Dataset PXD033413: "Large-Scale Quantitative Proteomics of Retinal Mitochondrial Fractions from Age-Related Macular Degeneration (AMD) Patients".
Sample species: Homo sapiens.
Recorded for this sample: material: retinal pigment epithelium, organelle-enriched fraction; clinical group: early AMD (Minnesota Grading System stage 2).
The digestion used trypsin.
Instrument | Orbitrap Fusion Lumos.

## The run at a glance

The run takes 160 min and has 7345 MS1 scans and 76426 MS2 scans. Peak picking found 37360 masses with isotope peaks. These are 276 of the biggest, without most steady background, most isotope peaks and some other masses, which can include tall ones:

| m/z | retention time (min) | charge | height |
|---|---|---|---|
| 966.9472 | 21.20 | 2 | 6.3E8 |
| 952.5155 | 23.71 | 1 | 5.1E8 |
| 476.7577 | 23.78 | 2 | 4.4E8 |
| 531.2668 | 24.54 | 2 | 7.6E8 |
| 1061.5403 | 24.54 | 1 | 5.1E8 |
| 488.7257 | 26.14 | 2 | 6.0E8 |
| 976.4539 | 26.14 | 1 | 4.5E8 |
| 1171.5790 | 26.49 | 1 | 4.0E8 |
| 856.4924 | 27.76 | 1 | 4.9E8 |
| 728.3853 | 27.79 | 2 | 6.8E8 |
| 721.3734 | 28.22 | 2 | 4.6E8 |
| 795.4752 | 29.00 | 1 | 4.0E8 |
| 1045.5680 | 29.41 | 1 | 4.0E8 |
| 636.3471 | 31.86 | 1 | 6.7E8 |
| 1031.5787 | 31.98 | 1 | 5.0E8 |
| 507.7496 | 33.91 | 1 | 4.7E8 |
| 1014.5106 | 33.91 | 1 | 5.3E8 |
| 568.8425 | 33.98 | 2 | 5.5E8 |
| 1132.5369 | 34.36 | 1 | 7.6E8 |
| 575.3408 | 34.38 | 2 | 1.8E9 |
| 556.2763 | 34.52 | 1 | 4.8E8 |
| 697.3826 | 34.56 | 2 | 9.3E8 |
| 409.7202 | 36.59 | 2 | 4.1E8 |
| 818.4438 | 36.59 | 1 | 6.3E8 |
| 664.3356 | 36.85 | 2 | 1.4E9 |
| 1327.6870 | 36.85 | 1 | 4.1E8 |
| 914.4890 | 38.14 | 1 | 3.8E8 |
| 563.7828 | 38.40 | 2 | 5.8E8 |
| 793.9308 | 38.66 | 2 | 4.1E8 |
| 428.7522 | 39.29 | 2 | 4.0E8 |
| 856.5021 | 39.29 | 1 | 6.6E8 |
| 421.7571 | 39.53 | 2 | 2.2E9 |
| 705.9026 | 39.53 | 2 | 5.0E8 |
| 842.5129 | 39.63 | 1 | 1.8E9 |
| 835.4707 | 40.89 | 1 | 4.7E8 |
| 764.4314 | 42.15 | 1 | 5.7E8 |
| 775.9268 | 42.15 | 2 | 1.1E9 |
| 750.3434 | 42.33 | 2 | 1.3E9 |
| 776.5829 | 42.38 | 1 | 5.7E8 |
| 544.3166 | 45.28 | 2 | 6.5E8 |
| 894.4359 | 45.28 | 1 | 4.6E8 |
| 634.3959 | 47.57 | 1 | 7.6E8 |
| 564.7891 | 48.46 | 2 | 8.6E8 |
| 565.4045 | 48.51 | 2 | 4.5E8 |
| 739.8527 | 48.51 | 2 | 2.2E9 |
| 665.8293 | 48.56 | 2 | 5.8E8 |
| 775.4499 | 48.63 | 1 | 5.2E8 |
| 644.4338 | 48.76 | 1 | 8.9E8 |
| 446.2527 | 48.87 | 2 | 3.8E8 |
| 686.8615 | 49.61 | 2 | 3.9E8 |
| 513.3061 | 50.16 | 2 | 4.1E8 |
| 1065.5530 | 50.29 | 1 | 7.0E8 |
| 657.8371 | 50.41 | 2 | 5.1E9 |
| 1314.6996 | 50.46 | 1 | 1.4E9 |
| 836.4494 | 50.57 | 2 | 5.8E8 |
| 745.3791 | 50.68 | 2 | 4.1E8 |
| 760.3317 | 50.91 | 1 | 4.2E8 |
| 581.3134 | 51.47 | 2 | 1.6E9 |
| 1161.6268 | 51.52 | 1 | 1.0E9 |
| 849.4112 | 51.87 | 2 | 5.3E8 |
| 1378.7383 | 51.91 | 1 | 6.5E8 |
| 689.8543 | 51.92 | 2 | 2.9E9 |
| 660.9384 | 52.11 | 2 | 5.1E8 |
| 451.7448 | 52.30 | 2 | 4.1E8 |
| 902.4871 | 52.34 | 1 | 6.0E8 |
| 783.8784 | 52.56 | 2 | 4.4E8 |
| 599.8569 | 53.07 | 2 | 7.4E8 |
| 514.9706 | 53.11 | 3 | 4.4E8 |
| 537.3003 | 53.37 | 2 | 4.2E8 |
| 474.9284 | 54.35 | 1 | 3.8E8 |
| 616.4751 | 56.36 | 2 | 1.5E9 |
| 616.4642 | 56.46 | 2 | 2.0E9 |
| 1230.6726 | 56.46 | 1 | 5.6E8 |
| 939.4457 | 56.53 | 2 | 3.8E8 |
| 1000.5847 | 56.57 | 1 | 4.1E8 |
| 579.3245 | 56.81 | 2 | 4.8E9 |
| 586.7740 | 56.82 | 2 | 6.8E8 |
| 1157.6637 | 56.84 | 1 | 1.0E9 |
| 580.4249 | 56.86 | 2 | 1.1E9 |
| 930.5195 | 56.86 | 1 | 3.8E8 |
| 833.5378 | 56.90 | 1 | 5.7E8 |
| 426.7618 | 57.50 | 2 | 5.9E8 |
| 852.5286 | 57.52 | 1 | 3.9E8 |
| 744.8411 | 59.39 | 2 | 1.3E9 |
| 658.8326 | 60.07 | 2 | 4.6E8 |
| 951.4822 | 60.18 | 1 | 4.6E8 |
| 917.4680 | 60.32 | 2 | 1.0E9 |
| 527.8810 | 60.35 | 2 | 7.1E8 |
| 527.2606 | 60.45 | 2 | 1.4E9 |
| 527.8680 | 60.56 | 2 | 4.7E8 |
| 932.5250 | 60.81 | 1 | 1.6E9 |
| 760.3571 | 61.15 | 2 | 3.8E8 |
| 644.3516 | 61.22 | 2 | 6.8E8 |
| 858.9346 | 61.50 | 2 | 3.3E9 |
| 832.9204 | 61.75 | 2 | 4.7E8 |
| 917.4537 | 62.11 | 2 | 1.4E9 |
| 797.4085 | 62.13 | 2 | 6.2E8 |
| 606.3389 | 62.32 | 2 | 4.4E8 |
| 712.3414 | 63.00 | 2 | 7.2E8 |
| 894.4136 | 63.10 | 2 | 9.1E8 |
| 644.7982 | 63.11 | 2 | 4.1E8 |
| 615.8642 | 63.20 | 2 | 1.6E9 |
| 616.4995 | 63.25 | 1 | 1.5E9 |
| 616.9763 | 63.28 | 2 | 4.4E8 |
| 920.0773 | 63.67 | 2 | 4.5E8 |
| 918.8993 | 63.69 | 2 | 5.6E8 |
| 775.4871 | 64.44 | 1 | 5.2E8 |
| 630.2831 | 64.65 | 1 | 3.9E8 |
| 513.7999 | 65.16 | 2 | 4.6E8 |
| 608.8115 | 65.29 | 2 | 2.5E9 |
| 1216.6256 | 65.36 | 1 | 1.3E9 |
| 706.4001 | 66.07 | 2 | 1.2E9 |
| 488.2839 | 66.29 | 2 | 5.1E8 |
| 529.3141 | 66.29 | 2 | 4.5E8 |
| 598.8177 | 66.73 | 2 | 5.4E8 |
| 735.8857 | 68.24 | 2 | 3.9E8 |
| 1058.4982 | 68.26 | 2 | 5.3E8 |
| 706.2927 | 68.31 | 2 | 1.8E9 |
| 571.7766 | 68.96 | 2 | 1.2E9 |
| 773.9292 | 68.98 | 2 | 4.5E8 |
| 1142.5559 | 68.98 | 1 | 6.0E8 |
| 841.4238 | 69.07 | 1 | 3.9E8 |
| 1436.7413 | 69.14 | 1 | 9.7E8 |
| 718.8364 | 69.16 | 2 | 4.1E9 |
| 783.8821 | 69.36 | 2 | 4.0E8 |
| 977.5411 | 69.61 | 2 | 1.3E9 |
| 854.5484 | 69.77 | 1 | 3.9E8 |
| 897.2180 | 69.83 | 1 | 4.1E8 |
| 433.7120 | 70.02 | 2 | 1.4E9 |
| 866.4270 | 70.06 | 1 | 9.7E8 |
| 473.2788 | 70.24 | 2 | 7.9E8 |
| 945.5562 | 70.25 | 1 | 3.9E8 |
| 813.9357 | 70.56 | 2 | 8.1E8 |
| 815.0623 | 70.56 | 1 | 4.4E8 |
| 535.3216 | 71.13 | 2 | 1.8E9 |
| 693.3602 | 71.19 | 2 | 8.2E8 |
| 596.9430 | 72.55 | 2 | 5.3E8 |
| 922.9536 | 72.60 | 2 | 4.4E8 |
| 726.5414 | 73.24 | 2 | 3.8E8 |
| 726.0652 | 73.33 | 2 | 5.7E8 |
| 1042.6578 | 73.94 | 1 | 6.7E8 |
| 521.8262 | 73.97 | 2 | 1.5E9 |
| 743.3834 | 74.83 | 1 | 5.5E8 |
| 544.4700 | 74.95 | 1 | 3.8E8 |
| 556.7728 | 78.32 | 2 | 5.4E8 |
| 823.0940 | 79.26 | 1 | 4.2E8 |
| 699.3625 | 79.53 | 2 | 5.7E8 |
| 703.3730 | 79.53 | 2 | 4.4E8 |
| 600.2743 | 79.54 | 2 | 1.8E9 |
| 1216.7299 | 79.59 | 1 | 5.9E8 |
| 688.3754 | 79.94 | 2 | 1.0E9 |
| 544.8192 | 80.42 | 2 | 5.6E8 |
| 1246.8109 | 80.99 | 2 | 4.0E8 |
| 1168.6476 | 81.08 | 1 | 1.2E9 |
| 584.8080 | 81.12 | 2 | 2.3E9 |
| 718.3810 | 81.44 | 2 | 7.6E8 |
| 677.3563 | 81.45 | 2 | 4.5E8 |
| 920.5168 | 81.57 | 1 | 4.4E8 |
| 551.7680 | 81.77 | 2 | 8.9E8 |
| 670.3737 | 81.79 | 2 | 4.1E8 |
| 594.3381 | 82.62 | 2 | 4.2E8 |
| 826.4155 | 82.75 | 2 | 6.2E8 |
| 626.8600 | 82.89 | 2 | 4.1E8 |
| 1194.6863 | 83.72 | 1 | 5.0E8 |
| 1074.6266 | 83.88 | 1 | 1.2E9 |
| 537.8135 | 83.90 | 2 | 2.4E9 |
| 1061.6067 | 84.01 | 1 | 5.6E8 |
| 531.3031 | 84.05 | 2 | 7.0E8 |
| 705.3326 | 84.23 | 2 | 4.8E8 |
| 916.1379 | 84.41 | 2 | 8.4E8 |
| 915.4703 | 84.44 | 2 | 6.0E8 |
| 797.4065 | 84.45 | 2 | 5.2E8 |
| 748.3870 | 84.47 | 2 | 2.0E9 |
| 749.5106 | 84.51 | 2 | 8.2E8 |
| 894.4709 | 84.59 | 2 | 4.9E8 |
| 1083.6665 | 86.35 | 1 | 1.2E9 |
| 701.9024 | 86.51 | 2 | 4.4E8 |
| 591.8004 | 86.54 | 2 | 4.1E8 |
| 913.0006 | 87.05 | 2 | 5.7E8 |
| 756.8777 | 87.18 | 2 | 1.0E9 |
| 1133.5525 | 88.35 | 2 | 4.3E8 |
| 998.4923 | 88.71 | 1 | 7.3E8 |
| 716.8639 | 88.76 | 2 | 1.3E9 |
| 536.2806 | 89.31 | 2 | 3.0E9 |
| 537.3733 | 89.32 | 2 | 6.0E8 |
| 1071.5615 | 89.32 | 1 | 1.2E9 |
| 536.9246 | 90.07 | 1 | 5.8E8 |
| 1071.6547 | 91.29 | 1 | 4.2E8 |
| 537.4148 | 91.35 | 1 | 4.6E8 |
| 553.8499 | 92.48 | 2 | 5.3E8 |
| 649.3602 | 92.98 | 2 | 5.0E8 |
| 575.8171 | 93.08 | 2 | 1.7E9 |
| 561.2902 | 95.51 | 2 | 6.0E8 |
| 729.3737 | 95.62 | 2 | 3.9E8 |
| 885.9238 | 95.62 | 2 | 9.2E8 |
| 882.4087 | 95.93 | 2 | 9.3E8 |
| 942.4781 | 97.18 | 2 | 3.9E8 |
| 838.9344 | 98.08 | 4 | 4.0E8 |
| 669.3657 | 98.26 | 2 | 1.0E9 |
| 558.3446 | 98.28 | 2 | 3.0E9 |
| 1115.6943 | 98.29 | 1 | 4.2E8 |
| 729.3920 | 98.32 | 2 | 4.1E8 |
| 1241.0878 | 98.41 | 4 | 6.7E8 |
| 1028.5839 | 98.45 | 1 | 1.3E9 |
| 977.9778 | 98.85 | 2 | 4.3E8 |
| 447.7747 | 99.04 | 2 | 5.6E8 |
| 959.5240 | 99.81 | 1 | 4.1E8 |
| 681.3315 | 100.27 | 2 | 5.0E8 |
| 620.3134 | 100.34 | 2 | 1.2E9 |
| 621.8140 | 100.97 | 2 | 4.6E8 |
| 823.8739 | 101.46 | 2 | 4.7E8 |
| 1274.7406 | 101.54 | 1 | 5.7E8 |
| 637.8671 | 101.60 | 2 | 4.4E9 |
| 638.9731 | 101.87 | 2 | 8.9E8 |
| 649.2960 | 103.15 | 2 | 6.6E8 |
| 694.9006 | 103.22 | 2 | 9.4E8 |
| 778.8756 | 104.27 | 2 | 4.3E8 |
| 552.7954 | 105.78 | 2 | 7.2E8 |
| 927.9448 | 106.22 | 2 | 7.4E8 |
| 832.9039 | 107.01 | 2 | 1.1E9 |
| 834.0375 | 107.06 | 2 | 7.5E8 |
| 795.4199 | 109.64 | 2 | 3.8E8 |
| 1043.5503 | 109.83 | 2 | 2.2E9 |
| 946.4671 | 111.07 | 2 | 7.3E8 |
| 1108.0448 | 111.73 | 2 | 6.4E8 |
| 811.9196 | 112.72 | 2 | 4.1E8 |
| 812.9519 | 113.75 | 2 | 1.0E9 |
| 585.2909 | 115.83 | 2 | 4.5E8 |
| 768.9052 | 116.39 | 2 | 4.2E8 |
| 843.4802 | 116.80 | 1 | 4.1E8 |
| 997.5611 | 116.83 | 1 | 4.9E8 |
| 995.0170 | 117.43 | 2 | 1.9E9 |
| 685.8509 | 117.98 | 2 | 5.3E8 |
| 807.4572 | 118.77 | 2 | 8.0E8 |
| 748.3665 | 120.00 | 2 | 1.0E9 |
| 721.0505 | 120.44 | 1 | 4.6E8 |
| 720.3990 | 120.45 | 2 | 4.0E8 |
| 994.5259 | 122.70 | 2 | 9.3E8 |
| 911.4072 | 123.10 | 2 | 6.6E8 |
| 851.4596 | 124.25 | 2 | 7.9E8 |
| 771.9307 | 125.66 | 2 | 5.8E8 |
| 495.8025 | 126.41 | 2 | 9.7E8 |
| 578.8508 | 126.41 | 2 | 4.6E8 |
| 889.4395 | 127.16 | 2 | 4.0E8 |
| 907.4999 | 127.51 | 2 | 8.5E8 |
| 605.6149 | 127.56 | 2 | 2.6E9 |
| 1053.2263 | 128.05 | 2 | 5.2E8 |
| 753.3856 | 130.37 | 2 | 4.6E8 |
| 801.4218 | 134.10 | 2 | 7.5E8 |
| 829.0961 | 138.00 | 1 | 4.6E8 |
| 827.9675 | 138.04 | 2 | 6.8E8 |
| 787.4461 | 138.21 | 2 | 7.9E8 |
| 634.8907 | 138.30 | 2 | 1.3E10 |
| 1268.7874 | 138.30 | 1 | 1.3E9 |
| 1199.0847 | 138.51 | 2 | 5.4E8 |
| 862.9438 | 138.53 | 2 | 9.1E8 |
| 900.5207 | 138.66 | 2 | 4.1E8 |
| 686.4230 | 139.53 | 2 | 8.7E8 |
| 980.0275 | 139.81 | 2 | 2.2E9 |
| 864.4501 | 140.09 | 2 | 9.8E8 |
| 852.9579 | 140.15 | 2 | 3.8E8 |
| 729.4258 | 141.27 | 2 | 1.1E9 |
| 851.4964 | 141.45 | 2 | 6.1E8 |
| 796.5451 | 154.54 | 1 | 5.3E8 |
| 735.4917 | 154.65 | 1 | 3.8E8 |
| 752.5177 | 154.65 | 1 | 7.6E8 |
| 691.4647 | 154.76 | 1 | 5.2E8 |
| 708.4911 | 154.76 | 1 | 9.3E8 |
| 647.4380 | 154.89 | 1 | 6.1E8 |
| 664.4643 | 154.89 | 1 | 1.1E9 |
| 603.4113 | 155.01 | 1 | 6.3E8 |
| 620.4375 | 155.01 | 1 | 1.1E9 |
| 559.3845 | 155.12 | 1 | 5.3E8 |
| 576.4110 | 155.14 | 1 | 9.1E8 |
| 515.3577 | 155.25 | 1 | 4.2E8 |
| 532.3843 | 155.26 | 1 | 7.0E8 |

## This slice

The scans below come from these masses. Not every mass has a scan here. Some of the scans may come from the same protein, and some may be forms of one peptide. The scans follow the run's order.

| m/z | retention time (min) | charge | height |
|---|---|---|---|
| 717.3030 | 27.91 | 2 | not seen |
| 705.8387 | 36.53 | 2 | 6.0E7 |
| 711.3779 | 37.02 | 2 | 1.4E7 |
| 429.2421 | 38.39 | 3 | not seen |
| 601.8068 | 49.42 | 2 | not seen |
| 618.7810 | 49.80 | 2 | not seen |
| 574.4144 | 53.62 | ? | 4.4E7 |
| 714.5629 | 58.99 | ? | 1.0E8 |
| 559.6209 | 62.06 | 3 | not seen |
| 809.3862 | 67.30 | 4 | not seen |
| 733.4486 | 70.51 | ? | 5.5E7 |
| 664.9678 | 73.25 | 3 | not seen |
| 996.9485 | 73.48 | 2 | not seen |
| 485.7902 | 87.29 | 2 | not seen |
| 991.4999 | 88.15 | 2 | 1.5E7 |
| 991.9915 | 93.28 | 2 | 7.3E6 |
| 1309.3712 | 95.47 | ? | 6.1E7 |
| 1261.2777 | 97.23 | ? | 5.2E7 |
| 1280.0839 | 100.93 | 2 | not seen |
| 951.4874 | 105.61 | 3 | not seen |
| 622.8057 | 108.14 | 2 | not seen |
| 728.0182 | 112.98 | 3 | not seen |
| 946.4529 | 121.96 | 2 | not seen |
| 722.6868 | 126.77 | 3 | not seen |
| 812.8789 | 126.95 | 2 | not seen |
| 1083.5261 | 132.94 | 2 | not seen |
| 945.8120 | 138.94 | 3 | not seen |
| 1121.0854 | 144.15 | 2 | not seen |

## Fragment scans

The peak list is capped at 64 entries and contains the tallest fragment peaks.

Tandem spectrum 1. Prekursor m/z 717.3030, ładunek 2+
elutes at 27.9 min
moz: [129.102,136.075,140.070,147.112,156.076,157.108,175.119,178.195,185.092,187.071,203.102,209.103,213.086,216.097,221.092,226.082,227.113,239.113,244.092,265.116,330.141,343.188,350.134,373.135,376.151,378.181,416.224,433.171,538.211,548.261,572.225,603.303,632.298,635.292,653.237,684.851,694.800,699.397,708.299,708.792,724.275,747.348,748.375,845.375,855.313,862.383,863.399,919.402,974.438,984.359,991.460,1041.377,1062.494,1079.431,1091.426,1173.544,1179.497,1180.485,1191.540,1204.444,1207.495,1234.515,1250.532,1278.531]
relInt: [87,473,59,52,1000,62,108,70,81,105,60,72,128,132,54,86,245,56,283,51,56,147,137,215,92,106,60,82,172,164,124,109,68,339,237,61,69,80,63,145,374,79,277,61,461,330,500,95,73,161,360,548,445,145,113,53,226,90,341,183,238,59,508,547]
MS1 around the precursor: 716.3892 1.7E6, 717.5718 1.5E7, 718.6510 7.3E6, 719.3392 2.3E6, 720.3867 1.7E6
Fragment annotation: y1 +H 156.076, y2 +A 227.113, y5 +GC(+57.02)Q 572.225, y10 1091.426, b2 +RW 343.188, b4 +PY 603.303, b6 +GS 747.348, b7 +D 862.383, b8 +G 919.402, b9 +C(+57.02) 1079.431, b10 +Q 1207.495, b11 +A 1278.531, y2-H2O 209.103, a10 1179.497, a11 1250.532, p-H2O²⁺ 708.299, p-NH3²⁺ 708.792, imm. Y 136.075
Top candidate: RWPYGSDGC(+57.02)QAH
Confidence: firm, 99%

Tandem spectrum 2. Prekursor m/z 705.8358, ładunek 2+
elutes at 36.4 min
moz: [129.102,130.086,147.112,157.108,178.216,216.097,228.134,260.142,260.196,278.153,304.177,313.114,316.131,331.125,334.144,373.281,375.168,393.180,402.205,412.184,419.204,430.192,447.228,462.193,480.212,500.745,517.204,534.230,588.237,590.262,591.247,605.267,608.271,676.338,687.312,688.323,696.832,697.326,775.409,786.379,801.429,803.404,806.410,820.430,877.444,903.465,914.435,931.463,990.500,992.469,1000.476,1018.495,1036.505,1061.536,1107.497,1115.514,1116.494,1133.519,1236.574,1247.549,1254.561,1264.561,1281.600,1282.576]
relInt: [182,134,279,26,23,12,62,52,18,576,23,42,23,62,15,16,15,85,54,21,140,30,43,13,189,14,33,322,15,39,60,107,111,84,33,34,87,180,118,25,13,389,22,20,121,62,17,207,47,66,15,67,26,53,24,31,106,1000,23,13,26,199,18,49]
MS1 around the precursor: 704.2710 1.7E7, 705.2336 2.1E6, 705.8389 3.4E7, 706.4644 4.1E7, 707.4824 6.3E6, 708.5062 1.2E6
Fragment annotation: y1 +K 147.112, y2 +M 278.153, y3 +D 393.180, y4 +S 480.212, y5 +Q 608.271, y7 +VV 806.410, y8 +A 877.444, y9 +D 992.469, y10 +D 1107.497, y11 +F 1254.561, b2 +RF 304.177, b3 +D 419.204, b4 +D 534.230, b5 +A 605.267, b7 +VV 803.404, b7²⁺ 402.205, b8 +Q 931.463, b9 +S 1018.495, b10 +D 1133.519, b11 +M 1264.561, y1-H2O 129.102, y1-NH3 130.086, y2-H2O 260.142, y3-H2O 375.168, y5-H2O 590.262, y5-NH3 591.247, b4-NH3 517.204, b5-NH3 588.237, b6-NH3 687.312, b7-NH3 786.379, b8-NH3 914.435, b9-H2O 1000.476, b9-H2O²⁺ 500.745, b10-H2O 1115.514, b10-NH3 1116.494, a7 775.409, a8 903.465, a9 990.500, a11 1236.574, p-H2O²⁺ 696.832, p-NH3²⁺ 697.326, internal QS 216.097, internal VQ 228.134, internal QSD-H2O 313.114, internal QSD 331.125, internal VQSD 430.192
Top candidate: RFDDAVVQSDMK
Confidence: firm, 99%

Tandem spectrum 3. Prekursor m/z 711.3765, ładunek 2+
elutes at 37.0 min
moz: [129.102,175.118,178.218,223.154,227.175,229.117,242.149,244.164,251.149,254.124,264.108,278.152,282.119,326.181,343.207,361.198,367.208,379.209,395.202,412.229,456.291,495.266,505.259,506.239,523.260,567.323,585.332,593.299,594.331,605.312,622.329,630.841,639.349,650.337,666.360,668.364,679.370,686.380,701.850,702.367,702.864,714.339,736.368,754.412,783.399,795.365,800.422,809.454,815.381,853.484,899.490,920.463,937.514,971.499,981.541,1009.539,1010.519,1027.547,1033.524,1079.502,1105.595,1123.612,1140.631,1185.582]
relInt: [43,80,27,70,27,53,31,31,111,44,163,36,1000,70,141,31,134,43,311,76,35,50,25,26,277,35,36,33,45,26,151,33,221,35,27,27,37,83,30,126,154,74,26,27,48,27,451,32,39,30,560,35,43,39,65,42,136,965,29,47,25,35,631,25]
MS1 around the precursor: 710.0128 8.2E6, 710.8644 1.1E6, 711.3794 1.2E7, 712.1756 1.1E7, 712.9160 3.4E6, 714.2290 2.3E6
Fragment annotation: y1 +R 175.118, y3 +PA 343.207, y4 +L 456.291, y5 +T(+27.99) 585.332, y6 +T 686.380, y7 +N 800.422, y8 +V 899.490, y9 +Q 1027.547, y10 +L 1140.631, y11²⁺ +H 639.349, b3 +SGH 282.119, b4 +L 395.202, b5 +Q 523.260, b6 +V 622.329, b7 +N 736.368, y3-NH3 326.181, y5-H2O 567.323, y6-H2O 668.364, y7-NH3 783.399, y9-H2O 1009.539, y9-NH3 1010.519, y10-NH3 1123.612, y11-NH3²⁺ 630.841, b3-H2O 264.108, a3 254.124, a4 367.208, a5 495.266, a6 594.331, p-H2O²⁺ 702.367, p-NH3²⁺ 702.864, internal HL-CO 223.154, internal LQ 242.149, internal HL 251.149, internal HLQ 379.209
Top candidate: SGHLQVNTT(+27.99)LPAR
Confidence: good, 90%

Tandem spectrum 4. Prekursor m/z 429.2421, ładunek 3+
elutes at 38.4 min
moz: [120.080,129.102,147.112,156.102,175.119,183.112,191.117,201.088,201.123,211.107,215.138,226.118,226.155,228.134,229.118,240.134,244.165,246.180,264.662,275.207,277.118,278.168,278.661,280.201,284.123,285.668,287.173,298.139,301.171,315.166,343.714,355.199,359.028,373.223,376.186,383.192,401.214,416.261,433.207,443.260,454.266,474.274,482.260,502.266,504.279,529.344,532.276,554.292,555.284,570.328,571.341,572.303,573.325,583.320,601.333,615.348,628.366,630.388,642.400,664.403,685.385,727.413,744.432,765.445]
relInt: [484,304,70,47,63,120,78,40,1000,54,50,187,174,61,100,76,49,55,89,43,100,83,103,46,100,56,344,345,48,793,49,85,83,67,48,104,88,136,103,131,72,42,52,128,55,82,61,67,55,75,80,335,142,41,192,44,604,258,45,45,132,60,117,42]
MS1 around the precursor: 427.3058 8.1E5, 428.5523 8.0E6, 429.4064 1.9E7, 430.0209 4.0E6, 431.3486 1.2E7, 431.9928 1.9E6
Fragment annotation: y3 +PQA 315.166, y4 +K 443.260, y5 +E 572.303, y6 +I 685.385, b2 +PK 226.155, b3 +F 373.223, b4 +E 502.266, b5 +V 601.333, b5²⁺ 301.171, y2-NH3 201.088, y3-NH3 298.139, y5-H2O 554.292, b5-H2O 583.320, a4 474.274, internal EKP 355.199, internal FEV 376.186, internal KFEV 504.279, imm. F 120.080
Top candidate: PKFEVIEKPQA
Confidence: firm, 99%

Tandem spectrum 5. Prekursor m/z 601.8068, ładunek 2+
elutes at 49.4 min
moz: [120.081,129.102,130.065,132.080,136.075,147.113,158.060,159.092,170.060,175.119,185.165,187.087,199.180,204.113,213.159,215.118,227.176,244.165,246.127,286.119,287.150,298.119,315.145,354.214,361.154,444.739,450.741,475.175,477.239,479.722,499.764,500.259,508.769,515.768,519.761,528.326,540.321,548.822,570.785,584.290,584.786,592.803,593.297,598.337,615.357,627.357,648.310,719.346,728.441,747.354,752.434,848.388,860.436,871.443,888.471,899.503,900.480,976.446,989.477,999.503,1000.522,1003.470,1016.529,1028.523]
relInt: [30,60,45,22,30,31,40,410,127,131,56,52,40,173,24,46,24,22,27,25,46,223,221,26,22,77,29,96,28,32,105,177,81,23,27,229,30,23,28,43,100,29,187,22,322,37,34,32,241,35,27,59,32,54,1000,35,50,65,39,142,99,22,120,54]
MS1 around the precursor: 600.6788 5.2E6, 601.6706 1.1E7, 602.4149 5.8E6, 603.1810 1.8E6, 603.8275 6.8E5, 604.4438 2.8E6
Fragment annotation: y1 +R 175.119, y4 +PQK 528.326, y5 +S 615.357, y6 +L 728.441, y7 +C(+57.02) 888.471, y7²⁺ 444.739, y8 +Q 1016.529, y8²⁺ 508.769, b2 +WQ 315.145, b3 +C(+57.02) 475.175, y7-NH3 871.443, y8-NH3 999.503, y8-H2O²⁺ 499.764, y8-NH3²⁺ 500.259, b2-NH3 298.119, a2 287.150, p-H2O²⁺ 592.803, p-NH3²⁺ 593.297, internal PQK 354.214, internal C(+57.02)LS 361.154, imm. W 159.092
Top candidate: WQC(+57.02)LSPQKR
Confidence: firm, 99%

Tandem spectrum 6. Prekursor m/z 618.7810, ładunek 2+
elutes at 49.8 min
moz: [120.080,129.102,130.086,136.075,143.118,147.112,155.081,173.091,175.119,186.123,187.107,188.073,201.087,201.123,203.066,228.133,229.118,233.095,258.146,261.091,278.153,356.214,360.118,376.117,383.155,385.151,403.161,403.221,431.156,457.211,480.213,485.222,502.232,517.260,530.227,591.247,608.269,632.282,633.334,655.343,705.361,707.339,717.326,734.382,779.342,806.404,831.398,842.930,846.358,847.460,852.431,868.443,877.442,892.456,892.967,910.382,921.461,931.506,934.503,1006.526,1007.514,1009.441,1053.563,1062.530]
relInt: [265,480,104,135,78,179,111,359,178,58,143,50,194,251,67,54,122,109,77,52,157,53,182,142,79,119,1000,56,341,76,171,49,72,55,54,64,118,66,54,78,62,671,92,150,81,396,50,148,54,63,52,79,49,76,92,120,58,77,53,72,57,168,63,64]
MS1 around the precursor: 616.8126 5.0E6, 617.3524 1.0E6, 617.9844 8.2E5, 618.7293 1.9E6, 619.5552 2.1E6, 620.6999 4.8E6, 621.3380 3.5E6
Fragment annotation: y1 +K 147.112, y2 +M 278.153, y4 +SD 480.213, y5 +Q 608.269, y6 +V 707.339, y7 +V 806.404, y8 +A 877.442, b3 +FD(-18.01)D 360.118, b4 +A 431.156, b5 +V 530.227, y1-H2O 129.102, y1-NH3 130.086, y5-NH3 591.247, a4 403.161, a5 502.232, internal D(-18.01)DAV 383.155, imm. F 120.080
Top candidate: FD(-18.01)DAVVQSDMK
Confidence: tentative, 45%
Runners-up: FDD(-18.01)AVVQSDMK [tentative, 45%]
The doubt is over which residue is modified.

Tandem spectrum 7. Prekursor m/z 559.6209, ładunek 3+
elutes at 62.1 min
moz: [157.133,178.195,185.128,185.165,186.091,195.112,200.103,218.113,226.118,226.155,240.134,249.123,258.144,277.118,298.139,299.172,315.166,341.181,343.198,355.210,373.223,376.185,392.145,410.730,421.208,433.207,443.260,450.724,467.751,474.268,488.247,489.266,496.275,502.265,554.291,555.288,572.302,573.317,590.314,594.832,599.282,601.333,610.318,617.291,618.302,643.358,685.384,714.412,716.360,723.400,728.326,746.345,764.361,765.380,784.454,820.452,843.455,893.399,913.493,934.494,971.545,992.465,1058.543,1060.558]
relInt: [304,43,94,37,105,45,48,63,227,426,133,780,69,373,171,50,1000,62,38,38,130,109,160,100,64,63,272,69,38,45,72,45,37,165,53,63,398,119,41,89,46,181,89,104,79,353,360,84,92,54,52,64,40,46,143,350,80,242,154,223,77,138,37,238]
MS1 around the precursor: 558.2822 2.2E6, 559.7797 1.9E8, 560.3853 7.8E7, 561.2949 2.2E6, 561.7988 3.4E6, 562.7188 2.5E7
Relative to scan 4, the neutral mass is about 391.14 Da heavier. Recurring here: scan 4's y3, y4, y5 and y6. Moved by the same mass: that scan's b2 to 617.291 (b5 here), b3 to 764.361 (b6 here), b4 to 893.399 (b7 here), b5 to 992.465 (b8 here).
Fragment annotation: y2 +QA 218.113, y3 +P 315.166, y4 +K 443.260, y5 +E 572.302, y6 +I 685.384, y6²⁺ 343.198, y7 +V 784.454, y8 +E 913.493, y9 +F 1060.558, y10²⁺ +K 594.832, y11²⁺ +P 643.358, b2 +FE 277.118, b3 +D 392.145, b5 +PK 617.291, b6 +F 764.361, b7 +E 893.399, b8 +V 992.465, y2-H2O 200.103, y3-NH3 298.139, y5-H2O 554.291, b5-H2O 599.282, b6-H2O 746.345, a2 249.123, internal PQ 226.118, internal PK 226.155, internal EK-H2O 240.134, internal EK 258.144, internal DPK 341.181, internal PKF 373.223, internal FEV 376.185, internal DPKF 488.247, internal FEVI 489.266, internal PKFE 502.265, internal PKFEV 601.333, internal PKFEVI 714.412
Top candidate: FEDPKFEVIEKPQA
Confidence: firm, 99%

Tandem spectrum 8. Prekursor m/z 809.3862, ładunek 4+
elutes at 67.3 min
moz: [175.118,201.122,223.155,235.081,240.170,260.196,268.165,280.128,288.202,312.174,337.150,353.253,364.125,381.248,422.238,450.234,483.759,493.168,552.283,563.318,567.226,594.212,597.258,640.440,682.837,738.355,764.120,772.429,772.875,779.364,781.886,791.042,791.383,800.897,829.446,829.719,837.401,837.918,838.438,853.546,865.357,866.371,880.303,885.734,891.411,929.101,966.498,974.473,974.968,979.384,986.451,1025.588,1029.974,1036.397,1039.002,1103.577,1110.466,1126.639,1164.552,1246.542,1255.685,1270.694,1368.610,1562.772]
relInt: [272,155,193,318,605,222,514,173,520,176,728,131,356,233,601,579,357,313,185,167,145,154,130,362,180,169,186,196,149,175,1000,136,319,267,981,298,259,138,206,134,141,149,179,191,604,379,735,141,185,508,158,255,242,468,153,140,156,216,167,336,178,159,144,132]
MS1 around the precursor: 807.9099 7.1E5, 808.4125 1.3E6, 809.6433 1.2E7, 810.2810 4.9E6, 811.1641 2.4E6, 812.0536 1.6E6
Fragment annotation: y1 +R 175.118, y2 +I 288.202, y8 772.429, y9 +G 829.446, y10 +H 966.498, y10²⁺ 483.759, y11 +H 1103.577, y11²⁺ 552.283, y14²⁺ +SSS 682.837, y16 +PT 1562.772, y16²⁺ 781.886, y19²⁺ +QEQ 974.473, y21³⁺ +HQ 738.355, y23³⁺ +AS 791.042, y25³⁺ +WD 891.411, y26³⁺ +L 929.101, b3 +(-17.03)-QAP 280.128, b4 +G 337.150, b5 +L 450.234, b6 +L 563.318, y17-NH3²⁺ 837.401, y20-NH3²⁺ 1029.974, a5 422.238, internal PGL 268.165, internal PGLL 381.248, internal PTSSSH 597.258, y23³⁺ M+1 791.383, y19²⁺ M+1 974.968
Top candidate: (-17.03)-QAPGLLWDASHQQEQPTSSSHHGGAGAVEIR
Confidence: firm, 99%

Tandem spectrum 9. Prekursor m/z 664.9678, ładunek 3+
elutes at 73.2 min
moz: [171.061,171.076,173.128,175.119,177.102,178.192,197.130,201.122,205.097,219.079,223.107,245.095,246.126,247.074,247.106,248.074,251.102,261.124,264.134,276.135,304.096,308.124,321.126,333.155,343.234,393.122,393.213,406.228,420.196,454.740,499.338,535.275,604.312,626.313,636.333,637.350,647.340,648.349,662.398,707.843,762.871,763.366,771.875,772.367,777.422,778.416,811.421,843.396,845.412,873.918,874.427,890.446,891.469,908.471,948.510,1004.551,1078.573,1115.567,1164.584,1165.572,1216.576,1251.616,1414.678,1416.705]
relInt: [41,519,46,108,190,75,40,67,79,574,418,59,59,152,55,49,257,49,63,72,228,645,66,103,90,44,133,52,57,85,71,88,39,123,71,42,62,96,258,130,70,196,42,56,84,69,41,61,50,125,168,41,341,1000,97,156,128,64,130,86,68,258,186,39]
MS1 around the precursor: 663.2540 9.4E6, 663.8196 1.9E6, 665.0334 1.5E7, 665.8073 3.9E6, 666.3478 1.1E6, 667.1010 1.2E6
Fragment annotation: y3 +PVK 343.234, y4 +R 499.338, y5 +Y 662.398, y6 +D 777.422, y7 +N 891.469, y8 +I 1004.551, y9 +C(+57.02) 1164.584, y10 +S 1251.616, y10²⁺ 626.313, y11 +Y 1414.678, y11²⁺ 707.843, y12²⁺ +Q 771.875, y13²⁺ +F 845.412, y14²⁺ +G 873.918, b2 +DM 247.074, b3 +G 304.096, y12-H2O²⁺ 762.871, y12-NH3²⁺ 763.366, a2 219.079, internal GFQ 333.155, y14²⁺ M+1 874.427
Top candidate: DMGFQYSC(+57.02)INDYRPVK
Confidence: firm, 99%
Looks chimeric with: SYGIPYIETSAK, 2+, precursor 664.84. Ions: b2 251.102, b3 308.124, y4 406.228, y5 535.275, y7 811.421, y8 908.471, y10 1078.573

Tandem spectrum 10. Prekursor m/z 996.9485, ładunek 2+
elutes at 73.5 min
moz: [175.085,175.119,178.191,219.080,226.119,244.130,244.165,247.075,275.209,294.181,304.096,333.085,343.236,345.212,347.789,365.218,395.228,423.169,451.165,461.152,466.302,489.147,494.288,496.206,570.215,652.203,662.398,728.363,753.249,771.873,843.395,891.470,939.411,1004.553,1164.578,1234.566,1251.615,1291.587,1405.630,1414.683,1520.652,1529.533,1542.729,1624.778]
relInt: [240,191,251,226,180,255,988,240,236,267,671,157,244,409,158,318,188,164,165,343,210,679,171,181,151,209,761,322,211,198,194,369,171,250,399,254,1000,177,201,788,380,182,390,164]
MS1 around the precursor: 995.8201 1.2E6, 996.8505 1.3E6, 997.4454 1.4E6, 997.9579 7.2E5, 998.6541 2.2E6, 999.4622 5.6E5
Same neutral mass as scan 9, in a different charge state and at about the same time. The peaks in common include that scan's y3, y5, y7, y8, y9, y10, y11 and y12²⁺.
Fragment annotation: y3 +PVK 343.236, y5 +YR 662.398, y7 +ND 891.470, y8 +I 1004.553, y9 +C(+57.02) 1164.578, y10 +S 1251.615, y11 +Y 1414.683, y12 +Q 1542.729, y12²⁺ 771.873, b2 +DM 247.075, b3 +G 304.096, b4 +F 451.165, a2 219.080, a4 423.169
Top candidate: DMGFQYSC(+57.02)INDYRPVK
Confidence: firm, 99%

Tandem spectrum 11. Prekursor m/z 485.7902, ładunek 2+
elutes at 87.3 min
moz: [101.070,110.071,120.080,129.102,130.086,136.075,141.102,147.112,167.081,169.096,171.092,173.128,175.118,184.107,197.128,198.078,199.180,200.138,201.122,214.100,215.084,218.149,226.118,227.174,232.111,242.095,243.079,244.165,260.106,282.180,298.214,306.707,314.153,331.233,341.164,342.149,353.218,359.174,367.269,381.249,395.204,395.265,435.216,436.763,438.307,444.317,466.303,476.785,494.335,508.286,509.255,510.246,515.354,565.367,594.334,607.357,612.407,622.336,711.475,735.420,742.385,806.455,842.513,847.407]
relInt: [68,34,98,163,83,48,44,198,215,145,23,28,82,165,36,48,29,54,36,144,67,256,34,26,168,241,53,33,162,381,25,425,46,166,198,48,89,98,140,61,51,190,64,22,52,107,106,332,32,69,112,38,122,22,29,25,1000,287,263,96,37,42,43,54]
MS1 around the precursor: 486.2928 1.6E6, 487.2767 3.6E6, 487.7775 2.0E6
Fragment annotation: y1 +K 147.112, y2 +A 218.149, y3 +I 331.233, y4 +L 444.317, y5 +A 515.354, y6 +P 612.407, y6²⁺ 306.707, y7 +V 711.475, y8 +M 842.513, b2 +QM 260.106, b3 +V 359.174, y1-H2O 129.102, y1-NH3 130.086, y2-H2O 200.138, y2-NH3 201.122, b2-H2O 242.095, b2-NH3 243.079, b3-H2O 341.164, b3-NH3 342.149, b5-H2O 509.255, b6-H2O 622.336, b7-H2O 735.420, b8-H2O 806.455, a1 101.070, a2 232.111, p-H2O²⁺ 476.785, internal PA-CO 141.102, internal PA 169.096, internal VP 197.128, internal LI-CO 199.180, internal LI 227.174, internal PAL 282.180, internal ALI 298.214, internal VPAL 381.249, internal PALI 395.265, internal PALIA 466.303
Top candidate: QMVPALIAK
Confidence: firm, 99%

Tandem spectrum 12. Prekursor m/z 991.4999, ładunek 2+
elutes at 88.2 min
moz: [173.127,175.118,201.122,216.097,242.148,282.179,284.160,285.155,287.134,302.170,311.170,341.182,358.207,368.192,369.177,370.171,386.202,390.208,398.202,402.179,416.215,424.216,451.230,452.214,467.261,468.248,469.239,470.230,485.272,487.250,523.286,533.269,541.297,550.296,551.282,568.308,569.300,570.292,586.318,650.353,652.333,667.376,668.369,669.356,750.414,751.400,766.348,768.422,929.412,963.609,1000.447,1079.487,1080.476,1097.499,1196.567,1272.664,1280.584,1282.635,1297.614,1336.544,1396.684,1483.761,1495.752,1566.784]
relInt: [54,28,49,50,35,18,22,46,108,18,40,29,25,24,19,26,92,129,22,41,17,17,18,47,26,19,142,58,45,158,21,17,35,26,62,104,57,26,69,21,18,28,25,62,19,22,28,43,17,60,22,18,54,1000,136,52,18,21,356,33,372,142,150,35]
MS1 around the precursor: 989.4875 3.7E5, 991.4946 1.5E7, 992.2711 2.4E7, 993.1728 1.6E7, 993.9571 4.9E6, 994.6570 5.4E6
Fragment annotation: y1 +R 175.118, y3 +SQ 390.208, y6 +FND 766.348, y7 +Y 929.412, y8 +A 1000.447, y9 +P 1097.499, y10 +V 1196.567, y11 +T 1297.614, y12 +V 1396.684, y13 +V 1495.752, y14 +A 1566.784, b2 +TV 201.122, b3 +T 302.170, b4 +N 416.215, b5 +A 487.250, b6 +V 586.318, y9-H2O 1079.487, y9-NH3 1080.476, y11-NH3 1280.584, b3-H2O 284.160, b4-H2O 398.202, b5-H2O 469.239, b6-H2O 568.308, b7-H2O 667.376, b8-H2O 768.422, a2 173.127, internal TN 216.097, internal NAV 285.155, internal TNA 287.134, internal VTNA 386.202
Top candidate: TVTNAVVTVPAYFNDSQR
Confidence: firm, 99%

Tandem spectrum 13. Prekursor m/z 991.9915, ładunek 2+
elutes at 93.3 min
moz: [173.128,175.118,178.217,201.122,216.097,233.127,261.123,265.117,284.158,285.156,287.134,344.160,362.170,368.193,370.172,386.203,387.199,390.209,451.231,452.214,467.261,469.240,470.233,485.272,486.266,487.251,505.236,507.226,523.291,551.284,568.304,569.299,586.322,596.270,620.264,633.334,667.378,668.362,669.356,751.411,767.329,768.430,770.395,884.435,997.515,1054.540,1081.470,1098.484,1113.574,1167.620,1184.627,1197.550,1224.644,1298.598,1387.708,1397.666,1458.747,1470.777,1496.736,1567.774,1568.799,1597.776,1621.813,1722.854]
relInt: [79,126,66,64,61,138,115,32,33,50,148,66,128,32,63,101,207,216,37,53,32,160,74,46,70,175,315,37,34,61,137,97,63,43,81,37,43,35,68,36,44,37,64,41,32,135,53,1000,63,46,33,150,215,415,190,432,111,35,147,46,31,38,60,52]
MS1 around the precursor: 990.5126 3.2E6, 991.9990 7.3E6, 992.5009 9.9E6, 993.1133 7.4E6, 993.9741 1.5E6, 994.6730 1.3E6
Against scan 12, the neutral mass is about 0.98 Da heavier. Recurring here: scan 12's b2, b5, b6, y1 and y3. Moved by the same mass: that scan's y6 to 767.329, y9 to 1098.484, y10 to 1197.550, y11 to 1298.598, y12 to 1397.666.
Fragment annotation: y1 +R 175.118, y3 +SQ 390.209, y4 +D 505.236, y5 +N(+0.98) 620.264, y6 +F 767.329, y9 +PAY 1098.484, y10 +V 1197.550, y11 +T 1298.598, y12 +V 1397.666, y13 +V 1496.736, y14 +A 1567.774, b2 +TV 201.122, b5 +TNA 487.251, b6 +V 586.322, b3-H2O 284.158, b5-H2O 469.240, b6-H2O 568.304, b7-H2O 667.378, b7-NH3 668.362, b8-H2O 768.430, a2 173.128, internal TN 216.097, internal NAV 285.156, internal TNA 287.134, internal VTNA 386.203
Top candidate: TVTNAVVTVPAYFN(+0.98)DSQR
Confidence: firm, 99%

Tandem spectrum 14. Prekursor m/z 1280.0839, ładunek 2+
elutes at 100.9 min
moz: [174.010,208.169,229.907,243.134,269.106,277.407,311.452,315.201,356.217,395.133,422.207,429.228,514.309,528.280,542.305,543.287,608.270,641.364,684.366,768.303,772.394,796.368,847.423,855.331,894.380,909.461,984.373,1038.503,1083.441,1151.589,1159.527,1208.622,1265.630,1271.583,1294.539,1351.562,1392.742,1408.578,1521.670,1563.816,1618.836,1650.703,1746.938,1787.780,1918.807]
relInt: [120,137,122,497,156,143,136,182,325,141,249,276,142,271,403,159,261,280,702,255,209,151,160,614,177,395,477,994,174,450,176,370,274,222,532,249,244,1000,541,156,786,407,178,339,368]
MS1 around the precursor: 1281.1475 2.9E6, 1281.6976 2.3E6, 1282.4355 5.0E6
Fragment annotation: y4 422.207, y6 +GE 608.270, y7 +C(+57.02) 768.303, y8 +S 855.331, y9 +E 984.373, y10 +V 1083.441, y12 +PN 1294.539, y13 +G 1351.562, y14 +G 1408.578, y15 +I 1521.670, y16 +E 1650.703, y17 +H 1787.780, y17²⁺ 894.380, y18 +M 1918.807, b2 +IE 243.134, b3 +I 356.217, b5 +WV 641.364, b6 +M 772.394, b7 +H 909.461, b8 +E 1038.503, b9 +I 1151.589, b10 +G 1208.622, b11 +G 1265.630, p-NH3²⁺ 1271.583, internal MH 269.106, internal EIWV 528.280
Top candidate: IEIWVMHEIGGPNVESC(+57.02)GEGSMK
Confidence: firm, 99%

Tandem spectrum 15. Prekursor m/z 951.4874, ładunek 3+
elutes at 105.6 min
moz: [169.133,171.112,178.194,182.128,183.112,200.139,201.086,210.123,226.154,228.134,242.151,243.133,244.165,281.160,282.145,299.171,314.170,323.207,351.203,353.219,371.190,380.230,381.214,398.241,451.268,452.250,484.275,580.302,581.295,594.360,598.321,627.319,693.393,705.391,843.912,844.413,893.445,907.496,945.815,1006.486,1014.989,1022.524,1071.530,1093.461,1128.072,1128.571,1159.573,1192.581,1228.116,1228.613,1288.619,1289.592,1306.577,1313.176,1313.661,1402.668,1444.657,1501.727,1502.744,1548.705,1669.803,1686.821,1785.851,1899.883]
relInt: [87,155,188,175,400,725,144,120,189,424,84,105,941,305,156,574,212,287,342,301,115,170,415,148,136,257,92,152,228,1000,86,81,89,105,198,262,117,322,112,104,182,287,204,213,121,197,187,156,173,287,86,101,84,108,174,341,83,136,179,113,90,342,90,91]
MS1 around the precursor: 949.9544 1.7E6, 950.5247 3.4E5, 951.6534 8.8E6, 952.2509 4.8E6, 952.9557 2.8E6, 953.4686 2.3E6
Fragment annotation: y2 +PK 244.165, y6 594.360, y10 907.496, y11 +D 1022.524, y12 +H 1159.573, y12²⁺ 580.302, y13 +E 1288.619, y14 +N 1402.668, y15 +V 1501.727, y17 +GQ 1686.821, y17²⁺ 843.912, y18²⁺ +V 893.445, y20²⁺ +EN 1014.989, y21²⁺ +L 1071.530, y22²⁺ +L 1128.072, y23²⁺ +E 1192.581, y24²⁺ +A 1228.116, y26²⁺ +AV 1313.176, b2 +QV 228.134, b3 +A 299.171, b4 +V 398.241, b6 +AE 598.321, y2-H2O 226.154, y7-NH3 705.391, y17-NH3 1669.803, y20-NH3²⁺ 1006.486, b2-H2O 210.123, b3-H2O 281.160, b3-NH3 282.145, b4-H2O 380.230, b4-NH3 381.214, b5-H2O 451.268, b5-NH3 452.250, b6-NH3 581.295, b7-H2O 693.393, a2 200.139, p-NH3³⁺ 945.815, internal VA 171.112, internal AE 201.086, internal AVA 242.151, internal EL 243.133, internal AEL 314.170, internal PGPV 351.203, internal AVAE 371.190, y17²⁺ M+1 844.413, y22²⁺ M+1 1128.571, y24²⁺ M+1 1228.613
Top candidate: QVAVAELLENVGQVNEHDGGAQPGPVPK
Confidence: firm, 99%

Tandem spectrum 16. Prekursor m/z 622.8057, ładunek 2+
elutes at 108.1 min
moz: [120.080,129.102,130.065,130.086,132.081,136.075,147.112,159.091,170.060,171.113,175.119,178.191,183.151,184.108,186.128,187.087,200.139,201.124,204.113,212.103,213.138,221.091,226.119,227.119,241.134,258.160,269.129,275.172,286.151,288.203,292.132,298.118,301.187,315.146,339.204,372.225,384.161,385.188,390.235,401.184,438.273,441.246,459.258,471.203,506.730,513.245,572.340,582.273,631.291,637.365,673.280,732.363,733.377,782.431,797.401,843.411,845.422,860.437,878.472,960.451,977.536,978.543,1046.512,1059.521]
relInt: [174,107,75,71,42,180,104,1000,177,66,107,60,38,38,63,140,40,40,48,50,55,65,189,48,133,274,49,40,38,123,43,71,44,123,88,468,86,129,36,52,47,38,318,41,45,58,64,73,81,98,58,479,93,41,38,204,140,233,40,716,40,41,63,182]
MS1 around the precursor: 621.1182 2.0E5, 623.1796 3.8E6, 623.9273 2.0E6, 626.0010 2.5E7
Fragment annotation: y1 +K 147.112, y2 +Q 275.172, y3 +P 372.225, y4 +S 459.258, y5 +L 572.340, y6 +C(+57.02) 732.363, y7 +Q 860.437, y8 +W 1046.512, b3 +(+27.99)-GIW 385.188, b4 +Q 513.245, b5 +C(+57.02) 673.280, y1-H2O 129.102, y1-NH3 130.086, y4-H2O 441.246, y7-NH3 843.411, a2 171.113, internal LS 201.124, internal PQ 226.119, internal WQ 315.146, imm. W 159.091
Top candidate: (+27.99)-GIWQC(+57.02)LSPQK
Confidence: good, 90%

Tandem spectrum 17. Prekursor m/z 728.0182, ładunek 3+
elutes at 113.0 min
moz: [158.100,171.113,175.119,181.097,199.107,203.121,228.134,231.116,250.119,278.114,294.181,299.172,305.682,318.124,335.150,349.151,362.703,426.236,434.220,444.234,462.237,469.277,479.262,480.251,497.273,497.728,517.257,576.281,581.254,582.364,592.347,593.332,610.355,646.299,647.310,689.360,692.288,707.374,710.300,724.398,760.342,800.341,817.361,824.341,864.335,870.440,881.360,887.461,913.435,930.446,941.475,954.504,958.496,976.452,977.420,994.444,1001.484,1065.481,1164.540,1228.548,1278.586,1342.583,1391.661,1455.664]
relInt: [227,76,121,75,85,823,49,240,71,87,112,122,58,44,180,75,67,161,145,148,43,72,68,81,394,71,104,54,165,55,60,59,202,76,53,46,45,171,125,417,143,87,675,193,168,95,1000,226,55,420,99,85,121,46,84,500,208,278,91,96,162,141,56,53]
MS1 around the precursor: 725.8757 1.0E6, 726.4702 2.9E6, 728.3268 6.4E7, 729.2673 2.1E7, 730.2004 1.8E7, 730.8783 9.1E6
Fragment annotation: y1 +R 175.119, y2 +C(+57.02) 335.150, y3 +V 434.220, y4 +M(+15.99) 581.254, y5 +E 710.300, y6 +N 824.341, y7 +G 881.360, y8 +L 994.444, y8²⁺ 497.728, y9 +A 1065.481, y10 +Y 1228.548, y11 +N 1342.583, y12 +I 1455.664, b2 +MV 231.116, b9 954.504, y2-NH3 318.124, y4-CH4SO 517.257, y5-CH4SO 646.299, y5-H2O 692.288, y6-CH4SO 760.342, y7-CH4SO 817.361, y7-NH3 864.335, y8-CH4SO 930.446, y8-NH3 977.420, y9-CH4SO 1001.484, y10-CH4SO 1164.540, y11-CH4SO 1278.586, a2 203.121, internal LG 171.113, internal PT-H2O 181.097, internal PT 199.107, internal IN 228.134, internal NY-CO 250.119, internal NY 278.114, internal INA 299.172, internal NYA 349.151, internal PTIN 426.236, internal AINY 462.237, internal PTINA 497.273, internal PTINAI 610.355
Top candidate: MVPTINAINYALGNEM(+15.99)VC(+57.02)R
Confidence: firm, 99%

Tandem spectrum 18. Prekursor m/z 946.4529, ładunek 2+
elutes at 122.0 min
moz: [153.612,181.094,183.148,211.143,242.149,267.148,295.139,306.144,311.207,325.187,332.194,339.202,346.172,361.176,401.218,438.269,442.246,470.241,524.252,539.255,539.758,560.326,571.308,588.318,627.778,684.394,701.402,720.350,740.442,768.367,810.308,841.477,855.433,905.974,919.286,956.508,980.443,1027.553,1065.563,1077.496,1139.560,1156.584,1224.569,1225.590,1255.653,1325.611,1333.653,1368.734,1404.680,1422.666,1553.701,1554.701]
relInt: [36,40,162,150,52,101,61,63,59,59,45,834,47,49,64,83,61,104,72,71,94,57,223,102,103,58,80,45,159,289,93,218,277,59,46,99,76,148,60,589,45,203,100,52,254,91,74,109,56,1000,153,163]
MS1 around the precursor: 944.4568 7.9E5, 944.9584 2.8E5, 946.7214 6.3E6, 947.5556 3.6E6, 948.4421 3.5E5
Fragment annotation: y6 768.367, y8 +PD 980.443, y9 +P 1077.496, y9²⁺ 539.255, y10 +F 1224.569, y11 +T 1325.611, y12 +P 1422.666, y13 +M 1553.701, b2 +PL 211.143, b3 +Q 339.202, b4 +M 470.241, a2 183.148, a3 311.207, a4 442.246, internal LQ 242.149, y9²⁺ M+1 539.758, y13 M+1 1554.701
Top candidate: PLQMPTFPPDYGFPER
Confidence: firm, 99%

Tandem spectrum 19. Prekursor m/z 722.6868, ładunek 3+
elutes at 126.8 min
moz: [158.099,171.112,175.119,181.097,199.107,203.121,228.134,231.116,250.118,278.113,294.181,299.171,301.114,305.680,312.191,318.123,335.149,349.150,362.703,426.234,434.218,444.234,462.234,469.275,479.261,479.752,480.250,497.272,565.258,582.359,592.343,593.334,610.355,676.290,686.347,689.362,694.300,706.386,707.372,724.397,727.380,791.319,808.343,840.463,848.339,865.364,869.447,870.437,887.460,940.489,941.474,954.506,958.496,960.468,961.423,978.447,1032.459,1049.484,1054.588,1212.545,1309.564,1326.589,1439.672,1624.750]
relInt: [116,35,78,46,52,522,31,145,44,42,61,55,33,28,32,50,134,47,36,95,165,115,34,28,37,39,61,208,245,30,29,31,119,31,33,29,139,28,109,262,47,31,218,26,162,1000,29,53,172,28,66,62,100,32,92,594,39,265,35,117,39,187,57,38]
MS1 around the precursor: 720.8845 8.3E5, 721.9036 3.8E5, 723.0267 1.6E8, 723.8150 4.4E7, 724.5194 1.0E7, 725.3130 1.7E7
Against scan 17, this peptide measures about 15.99 Da lighter. Recurring here: that scan's b2, b9, y1, y2 and y3. Moved by the same mass: scan 17's y4 to 565.258, y5 to 694.300, y6 to 808.343, y7 to 865.364, y8 to 978.447.
Fragment annotation: y1 +R 175.119, y2 +C(+57.02) 335.149, y3 +V 434.218, y4 +M 565.258, y5 +E 694.300, y6 +N 808.343, y7 +G 865.364, y8 +L 978.447, y9 +A 1049.484, y10 +Y 1212.545, y11 +N 1326.589, y12 +I 1439.672, y14 +NA 1624.750, b2 +MV 231.116, b7 727.380, b8 +I 840.463, b9 +N 954.506, y2-NH3 318.123, y5-H2O 676.290, y6-NH3 791.319, y7-NH3 848.339, y8-NH3 961.423, y9-NH3 1032.459, y11-NH3 1309.564, a2 203.121, internal LG 171.112, internal PT-H2O 181.097, internal PT 199.107, internal IN 228.134, internal NY-CO 250.118, internal NY 278.113, internal PTI-H2O 294.181, internal INA 299.171, internal GNE 301.114, internal PTI 312.191, internal NYA 349.150, internal PTIN 426.234, internal AINY 462.234, internal PTINA 497.272, internal PTINAI 610.355
Top candidate: MVPTINAINYALGNEMVC(+57.02)R
Confidence: firm, 99%

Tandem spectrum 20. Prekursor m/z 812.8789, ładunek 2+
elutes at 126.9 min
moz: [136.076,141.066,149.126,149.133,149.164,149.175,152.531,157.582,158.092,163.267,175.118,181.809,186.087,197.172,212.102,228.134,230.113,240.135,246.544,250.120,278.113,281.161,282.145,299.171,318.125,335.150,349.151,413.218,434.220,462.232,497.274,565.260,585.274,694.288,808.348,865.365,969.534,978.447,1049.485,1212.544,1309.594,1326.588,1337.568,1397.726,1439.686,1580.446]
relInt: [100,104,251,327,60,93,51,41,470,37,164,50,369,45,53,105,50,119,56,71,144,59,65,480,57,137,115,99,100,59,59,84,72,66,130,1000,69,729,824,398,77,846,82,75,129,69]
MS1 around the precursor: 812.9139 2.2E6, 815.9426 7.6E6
Compared with scan 19, the neutral mass is about 541.30 Da lighter. Recurring here: that scan's y5, y6, y7, y8, y9, y10, y11 and y12. Shifted by that mass: that scan's b7 to 186.087 (b2 here), b8 to 299.171 (b3 here), b9 to 413.218 (b4 here).
Fragment annotation: y1 +R 175.118, y2 +C(+57.02) 335.150, y3 +V 434.220, y4 +M 565.260, y5 +E 694.288, y6 +N 808.348, y7 +G 865.365, y8 +L 978.447, y9 +A 1049.485, y10 +Y 1212.544, y11 +N 1326.588, y12 +I 1439.686, b2 +NA 186.087, b3 +I 299.171, b4 +N 413.218, y2-NH3 318.125, b3-H2O 281.161, b3-NH3 282.145, a2 158.092, internal IN 228.134, internal NY-CO 250.120, internal NY 278.113, internal NYA 349.151, internal AINY 462.232, imm. Y 136.076
Top candidate: NAINYALGNEMVC(+57.02)R
Confidence: firm, 99%

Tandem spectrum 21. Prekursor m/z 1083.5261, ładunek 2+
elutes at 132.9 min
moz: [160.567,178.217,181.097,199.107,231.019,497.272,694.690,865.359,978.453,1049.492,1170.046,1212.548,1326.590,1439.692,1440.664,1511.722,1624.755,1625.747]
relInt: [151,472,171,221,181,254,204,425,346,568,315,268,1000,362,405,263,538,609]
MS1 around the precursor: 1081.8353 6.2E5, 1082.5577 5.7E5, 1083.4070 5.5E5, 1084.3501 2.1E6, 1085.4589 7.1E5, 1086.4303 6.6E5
The same neutral mass as scan 19, in a different charge state, but 6 min later. Recurring here: scan 19's y7, y8, y9, y10, y11, y12 and y14.
Fragment annotation: y7 865.359, y8 +L 978.453, y9 +A 1049.492, y10 +Y 1212.548, y11 +N 1326.590, y12 +I 1439.692, y14 +NA 1624.755, internal PT-H2O 181.097, internal PT 199.107, internal PTINA 497.272, y14 M+1 1625.747
Top candidate: MVPTINAINYALGNEMVC(+57.02)R
Confidence: good, 90%

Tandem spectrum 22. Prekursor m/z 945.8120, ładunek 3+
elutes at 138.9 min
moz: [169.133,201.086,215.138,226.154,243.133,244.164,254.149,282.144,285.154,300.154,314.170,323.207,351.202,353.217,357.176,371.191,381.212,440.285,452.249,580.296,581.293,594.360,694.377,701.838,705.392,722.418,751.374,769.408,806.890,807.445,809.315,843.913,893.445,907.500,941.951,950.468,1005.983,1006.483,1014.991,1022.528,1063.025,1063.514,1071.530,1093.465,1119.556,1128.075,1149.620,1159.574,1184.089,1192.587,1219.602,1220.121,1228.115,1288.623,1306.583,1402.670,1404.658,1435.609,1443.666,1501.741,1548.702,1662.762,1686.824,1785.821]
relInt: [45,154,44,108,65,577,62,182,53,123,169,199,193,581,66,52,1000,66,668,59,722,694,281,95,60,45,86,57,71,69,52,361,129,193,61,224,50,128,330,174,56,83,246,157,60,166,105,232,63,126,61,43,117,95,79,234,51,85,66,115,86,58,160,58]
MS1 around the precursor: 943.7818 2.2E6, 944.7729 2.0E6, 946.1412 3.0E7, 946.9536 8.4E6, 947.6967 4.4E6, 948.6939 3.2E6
Against scan 15, the neutral mass is about 17.03 Da lighter. Shared peaks include that scan's y17, y17²⁺, y18²⁺, y20²⁺, y21²⁺, y22²⁺, y23²⁺ and y24²⁺. Shifted by that mass: scan 15's b3 to 282.144, b4 to 381.212, b6 to 581.293.
Fragment annotation: y2 +PK 244.164, y4 +PV 440.285, y6 +PG 594.360, y7 +Q 722.418, y10 +GGA 907.500, y11 +D 1022.528, y12 +H 1159.574, y12²⁺ 580.296, y13 +E 1288.623, y14 +N 1402.670, y14²⁺ 701.838, y15 +V 1501.741, y15²⁺ 751.374, y17 +GQ 1686.824, y17²⁺ 843.913, y18²⁺ +V 893.445, y19²⁺ +N 950.468, y20²⁺ +E 1014.991, y21²⁺ +L 1071.530, y22²⁺ +L 1128.075, y23²⁺ +E 1192.587, y24²⁺ +A 1228.115, b3 +(-17.03)-QVA 282.144, b4 +V 381.212, b5 +A 452.249, b6 +E 581.293, b7 +L 694.377, b11 1149.620, y2-H2O 226.154, y7-NH3 705.392, y16-NH3²⁺ 806.890, y19-NH3²⁺ 941.951, y20-H2O²⁺ 1005.983, y20-NH3²⁺ 1006.483, y21-NH3²⁺ 1063.025, y22-NH3²⁺ 1119.556, y23-NH3²⁺ 1184.089, y24-NH3²⁺ 1219.602, a3 254.149, a4 353.217, internal AE 201.086, internal EL-CO 215.138, internal EL 243.133, internal VGQ 285.154, internal VAE 300.154, internal AEL 314.170, internal PGPV 351.202, internal LEN 357.176, internal AVAE 371.191
Top candidate: (-17.03)-QVAVAELLENVGQVNEHDGGAQPGPVPK
Confidence: firm, 99%

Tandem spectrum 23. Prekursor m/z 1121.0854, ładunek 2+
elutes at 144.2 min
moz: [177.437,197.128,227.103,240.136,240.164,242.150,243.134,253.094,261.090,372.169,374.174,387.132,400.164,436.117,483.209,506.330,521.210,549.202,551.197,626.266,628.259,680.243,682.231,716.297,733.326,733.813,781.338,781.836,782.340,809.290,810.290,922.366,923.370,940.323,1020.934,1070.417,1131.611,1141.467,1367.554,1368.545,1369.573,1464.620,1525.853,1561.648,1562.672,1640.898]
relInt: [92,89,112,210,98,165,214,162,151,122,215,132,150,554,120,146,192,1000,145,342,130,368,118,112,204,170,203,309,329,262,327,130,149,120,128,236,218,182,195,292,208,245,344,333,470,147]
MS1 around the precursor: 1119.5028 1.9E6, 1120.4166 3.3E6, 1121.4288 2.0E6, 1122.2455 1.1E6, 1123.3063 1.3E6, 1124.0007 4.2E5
Fragment annotation: y4 506.330, y9 1131.611, y13 1525.853, y14 +D 1640.898, b3 +GAL 242.150, b7 716.297
Top candidate: GALETEDPALIYDYAIVLFK
Confidence: good, 90%
Looks chimeric with: C(+57.02)EYLMELMTPAAC(+57.02)PEPPPEAPTEDDHDEL, 3+, precursor 1119.80. Ions: y5 628.259, y9 1070.417, y10 1141.467, y12 1367.554, y14 1561.648

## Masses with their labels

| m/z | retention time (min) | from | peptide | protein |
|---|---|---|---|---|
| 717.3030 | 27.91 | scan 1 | RWPYGSDGC(+57.02)QAH | RGR |
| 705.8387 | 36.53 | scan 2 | RFDDAVVQSDMK | HSPA8 |
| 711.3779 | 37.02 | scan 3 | SGHLQVNTT(+27.99)LPAR | RGR |
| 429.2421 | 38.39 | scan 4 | PKFEVIEKPQA | ATP5PF |
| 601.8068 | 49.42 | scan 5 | WQC(+57.02)LSPQKR | RGR |
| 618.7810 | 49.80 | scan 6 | FD(-18.01)DAVVQSDMK (site uncertain) | HSPA8 |
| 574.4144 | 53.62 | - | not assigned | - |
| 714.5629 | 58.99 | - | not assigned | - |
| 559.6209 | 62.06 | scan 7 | FEDPKFEVIEKPQA | ATP5PF |
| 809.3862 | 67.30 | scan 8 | (-17.03)-QAPGLLWDASHQQEQPTSSSHHGGAGAVEIR | BAD |
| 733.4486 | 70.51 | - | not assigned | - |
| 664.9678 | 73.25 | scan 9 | DMGFQYSC(+57.02)INDYRPVK | BST1 |
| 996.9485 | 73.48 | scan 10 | DMGFQYSC(+57.02)INDYRPVK | BST1 |
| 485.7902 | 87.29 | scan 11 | QMVPALIAK | RGR |
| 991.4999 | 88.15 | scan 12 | TVTNAVVTVPAYFNDSQR | HSPA8 |
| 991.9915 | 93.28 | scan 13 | TVTNAVVTVPAYFN(+0.98)DSQR | HSPA8 |
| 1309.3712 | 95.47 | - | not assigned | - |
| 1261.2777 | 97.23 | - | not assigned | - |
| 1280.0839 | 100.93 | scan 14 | IEIWVMHEIGGPNVESC(+57.02)GEGSMK | BST1 |
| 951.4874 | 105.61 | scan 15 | QVAVAELLENVGQVNEHDGGAQPGPVPK | WFS1 |
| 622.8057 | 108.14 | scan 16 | (+27.99)-GIWQC(+57.02)LSPQK | RGR |
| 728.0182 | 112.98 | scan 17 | MVPTINAINYALGNEM(+15.99)VC(+57.02)R | RGR |
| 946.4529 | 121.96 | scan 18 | PLQMPTFPPDYGFPER | NDUFB7 |
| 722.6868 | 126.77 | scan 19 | MVPTINAINYALGNEMVC(+57.02)R | RGR |
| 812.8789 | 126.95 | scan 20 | NAINYALGNEMVC(+57.02)R | RGR |
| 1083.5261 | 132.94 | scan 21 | MVPTINAINYALGNEMVC(+57.02)R | RGR |
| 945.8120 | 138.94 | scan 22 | (-17.03)-QVAVAELLENVGQVNEHDGGAQPGPVPK | WFS1 |
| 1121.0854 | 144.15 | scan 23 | GALETEDPALIYDYAIVLFK | SEL1L3 |

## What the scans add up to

- Scans 1, 3, 5, 11, 16, 17, 19, 20 and 21: 7 peptides of RPE-retinal G protein-coupled receptor (RGR, P47804). These scans cover residues 80-91, 206-218 and 247-285 of its 291 residues.
- Scans 2, 6, 12 and 13: 3 peptides of Heat shock cognate 71 kDa protein (HSPA8, P11142). These scans cover residues 77-88 and 138-155 of its 646 residues.
- Scans 4 and 7: 2 peptides of ATP synthase peripheral stalk subunit F6, mitochondrial (ATP5PF, P18859). These scans cover residues 95-108 of its 108 residues.
- Scans 9, 10 and 14: 2 peptides of ADP-ribosyl cyclase/cyclic ADP-ribose hydrolase 2 (BST1, Q10588). These scans cover residues 222-244 and 252-267 of its 318 residues.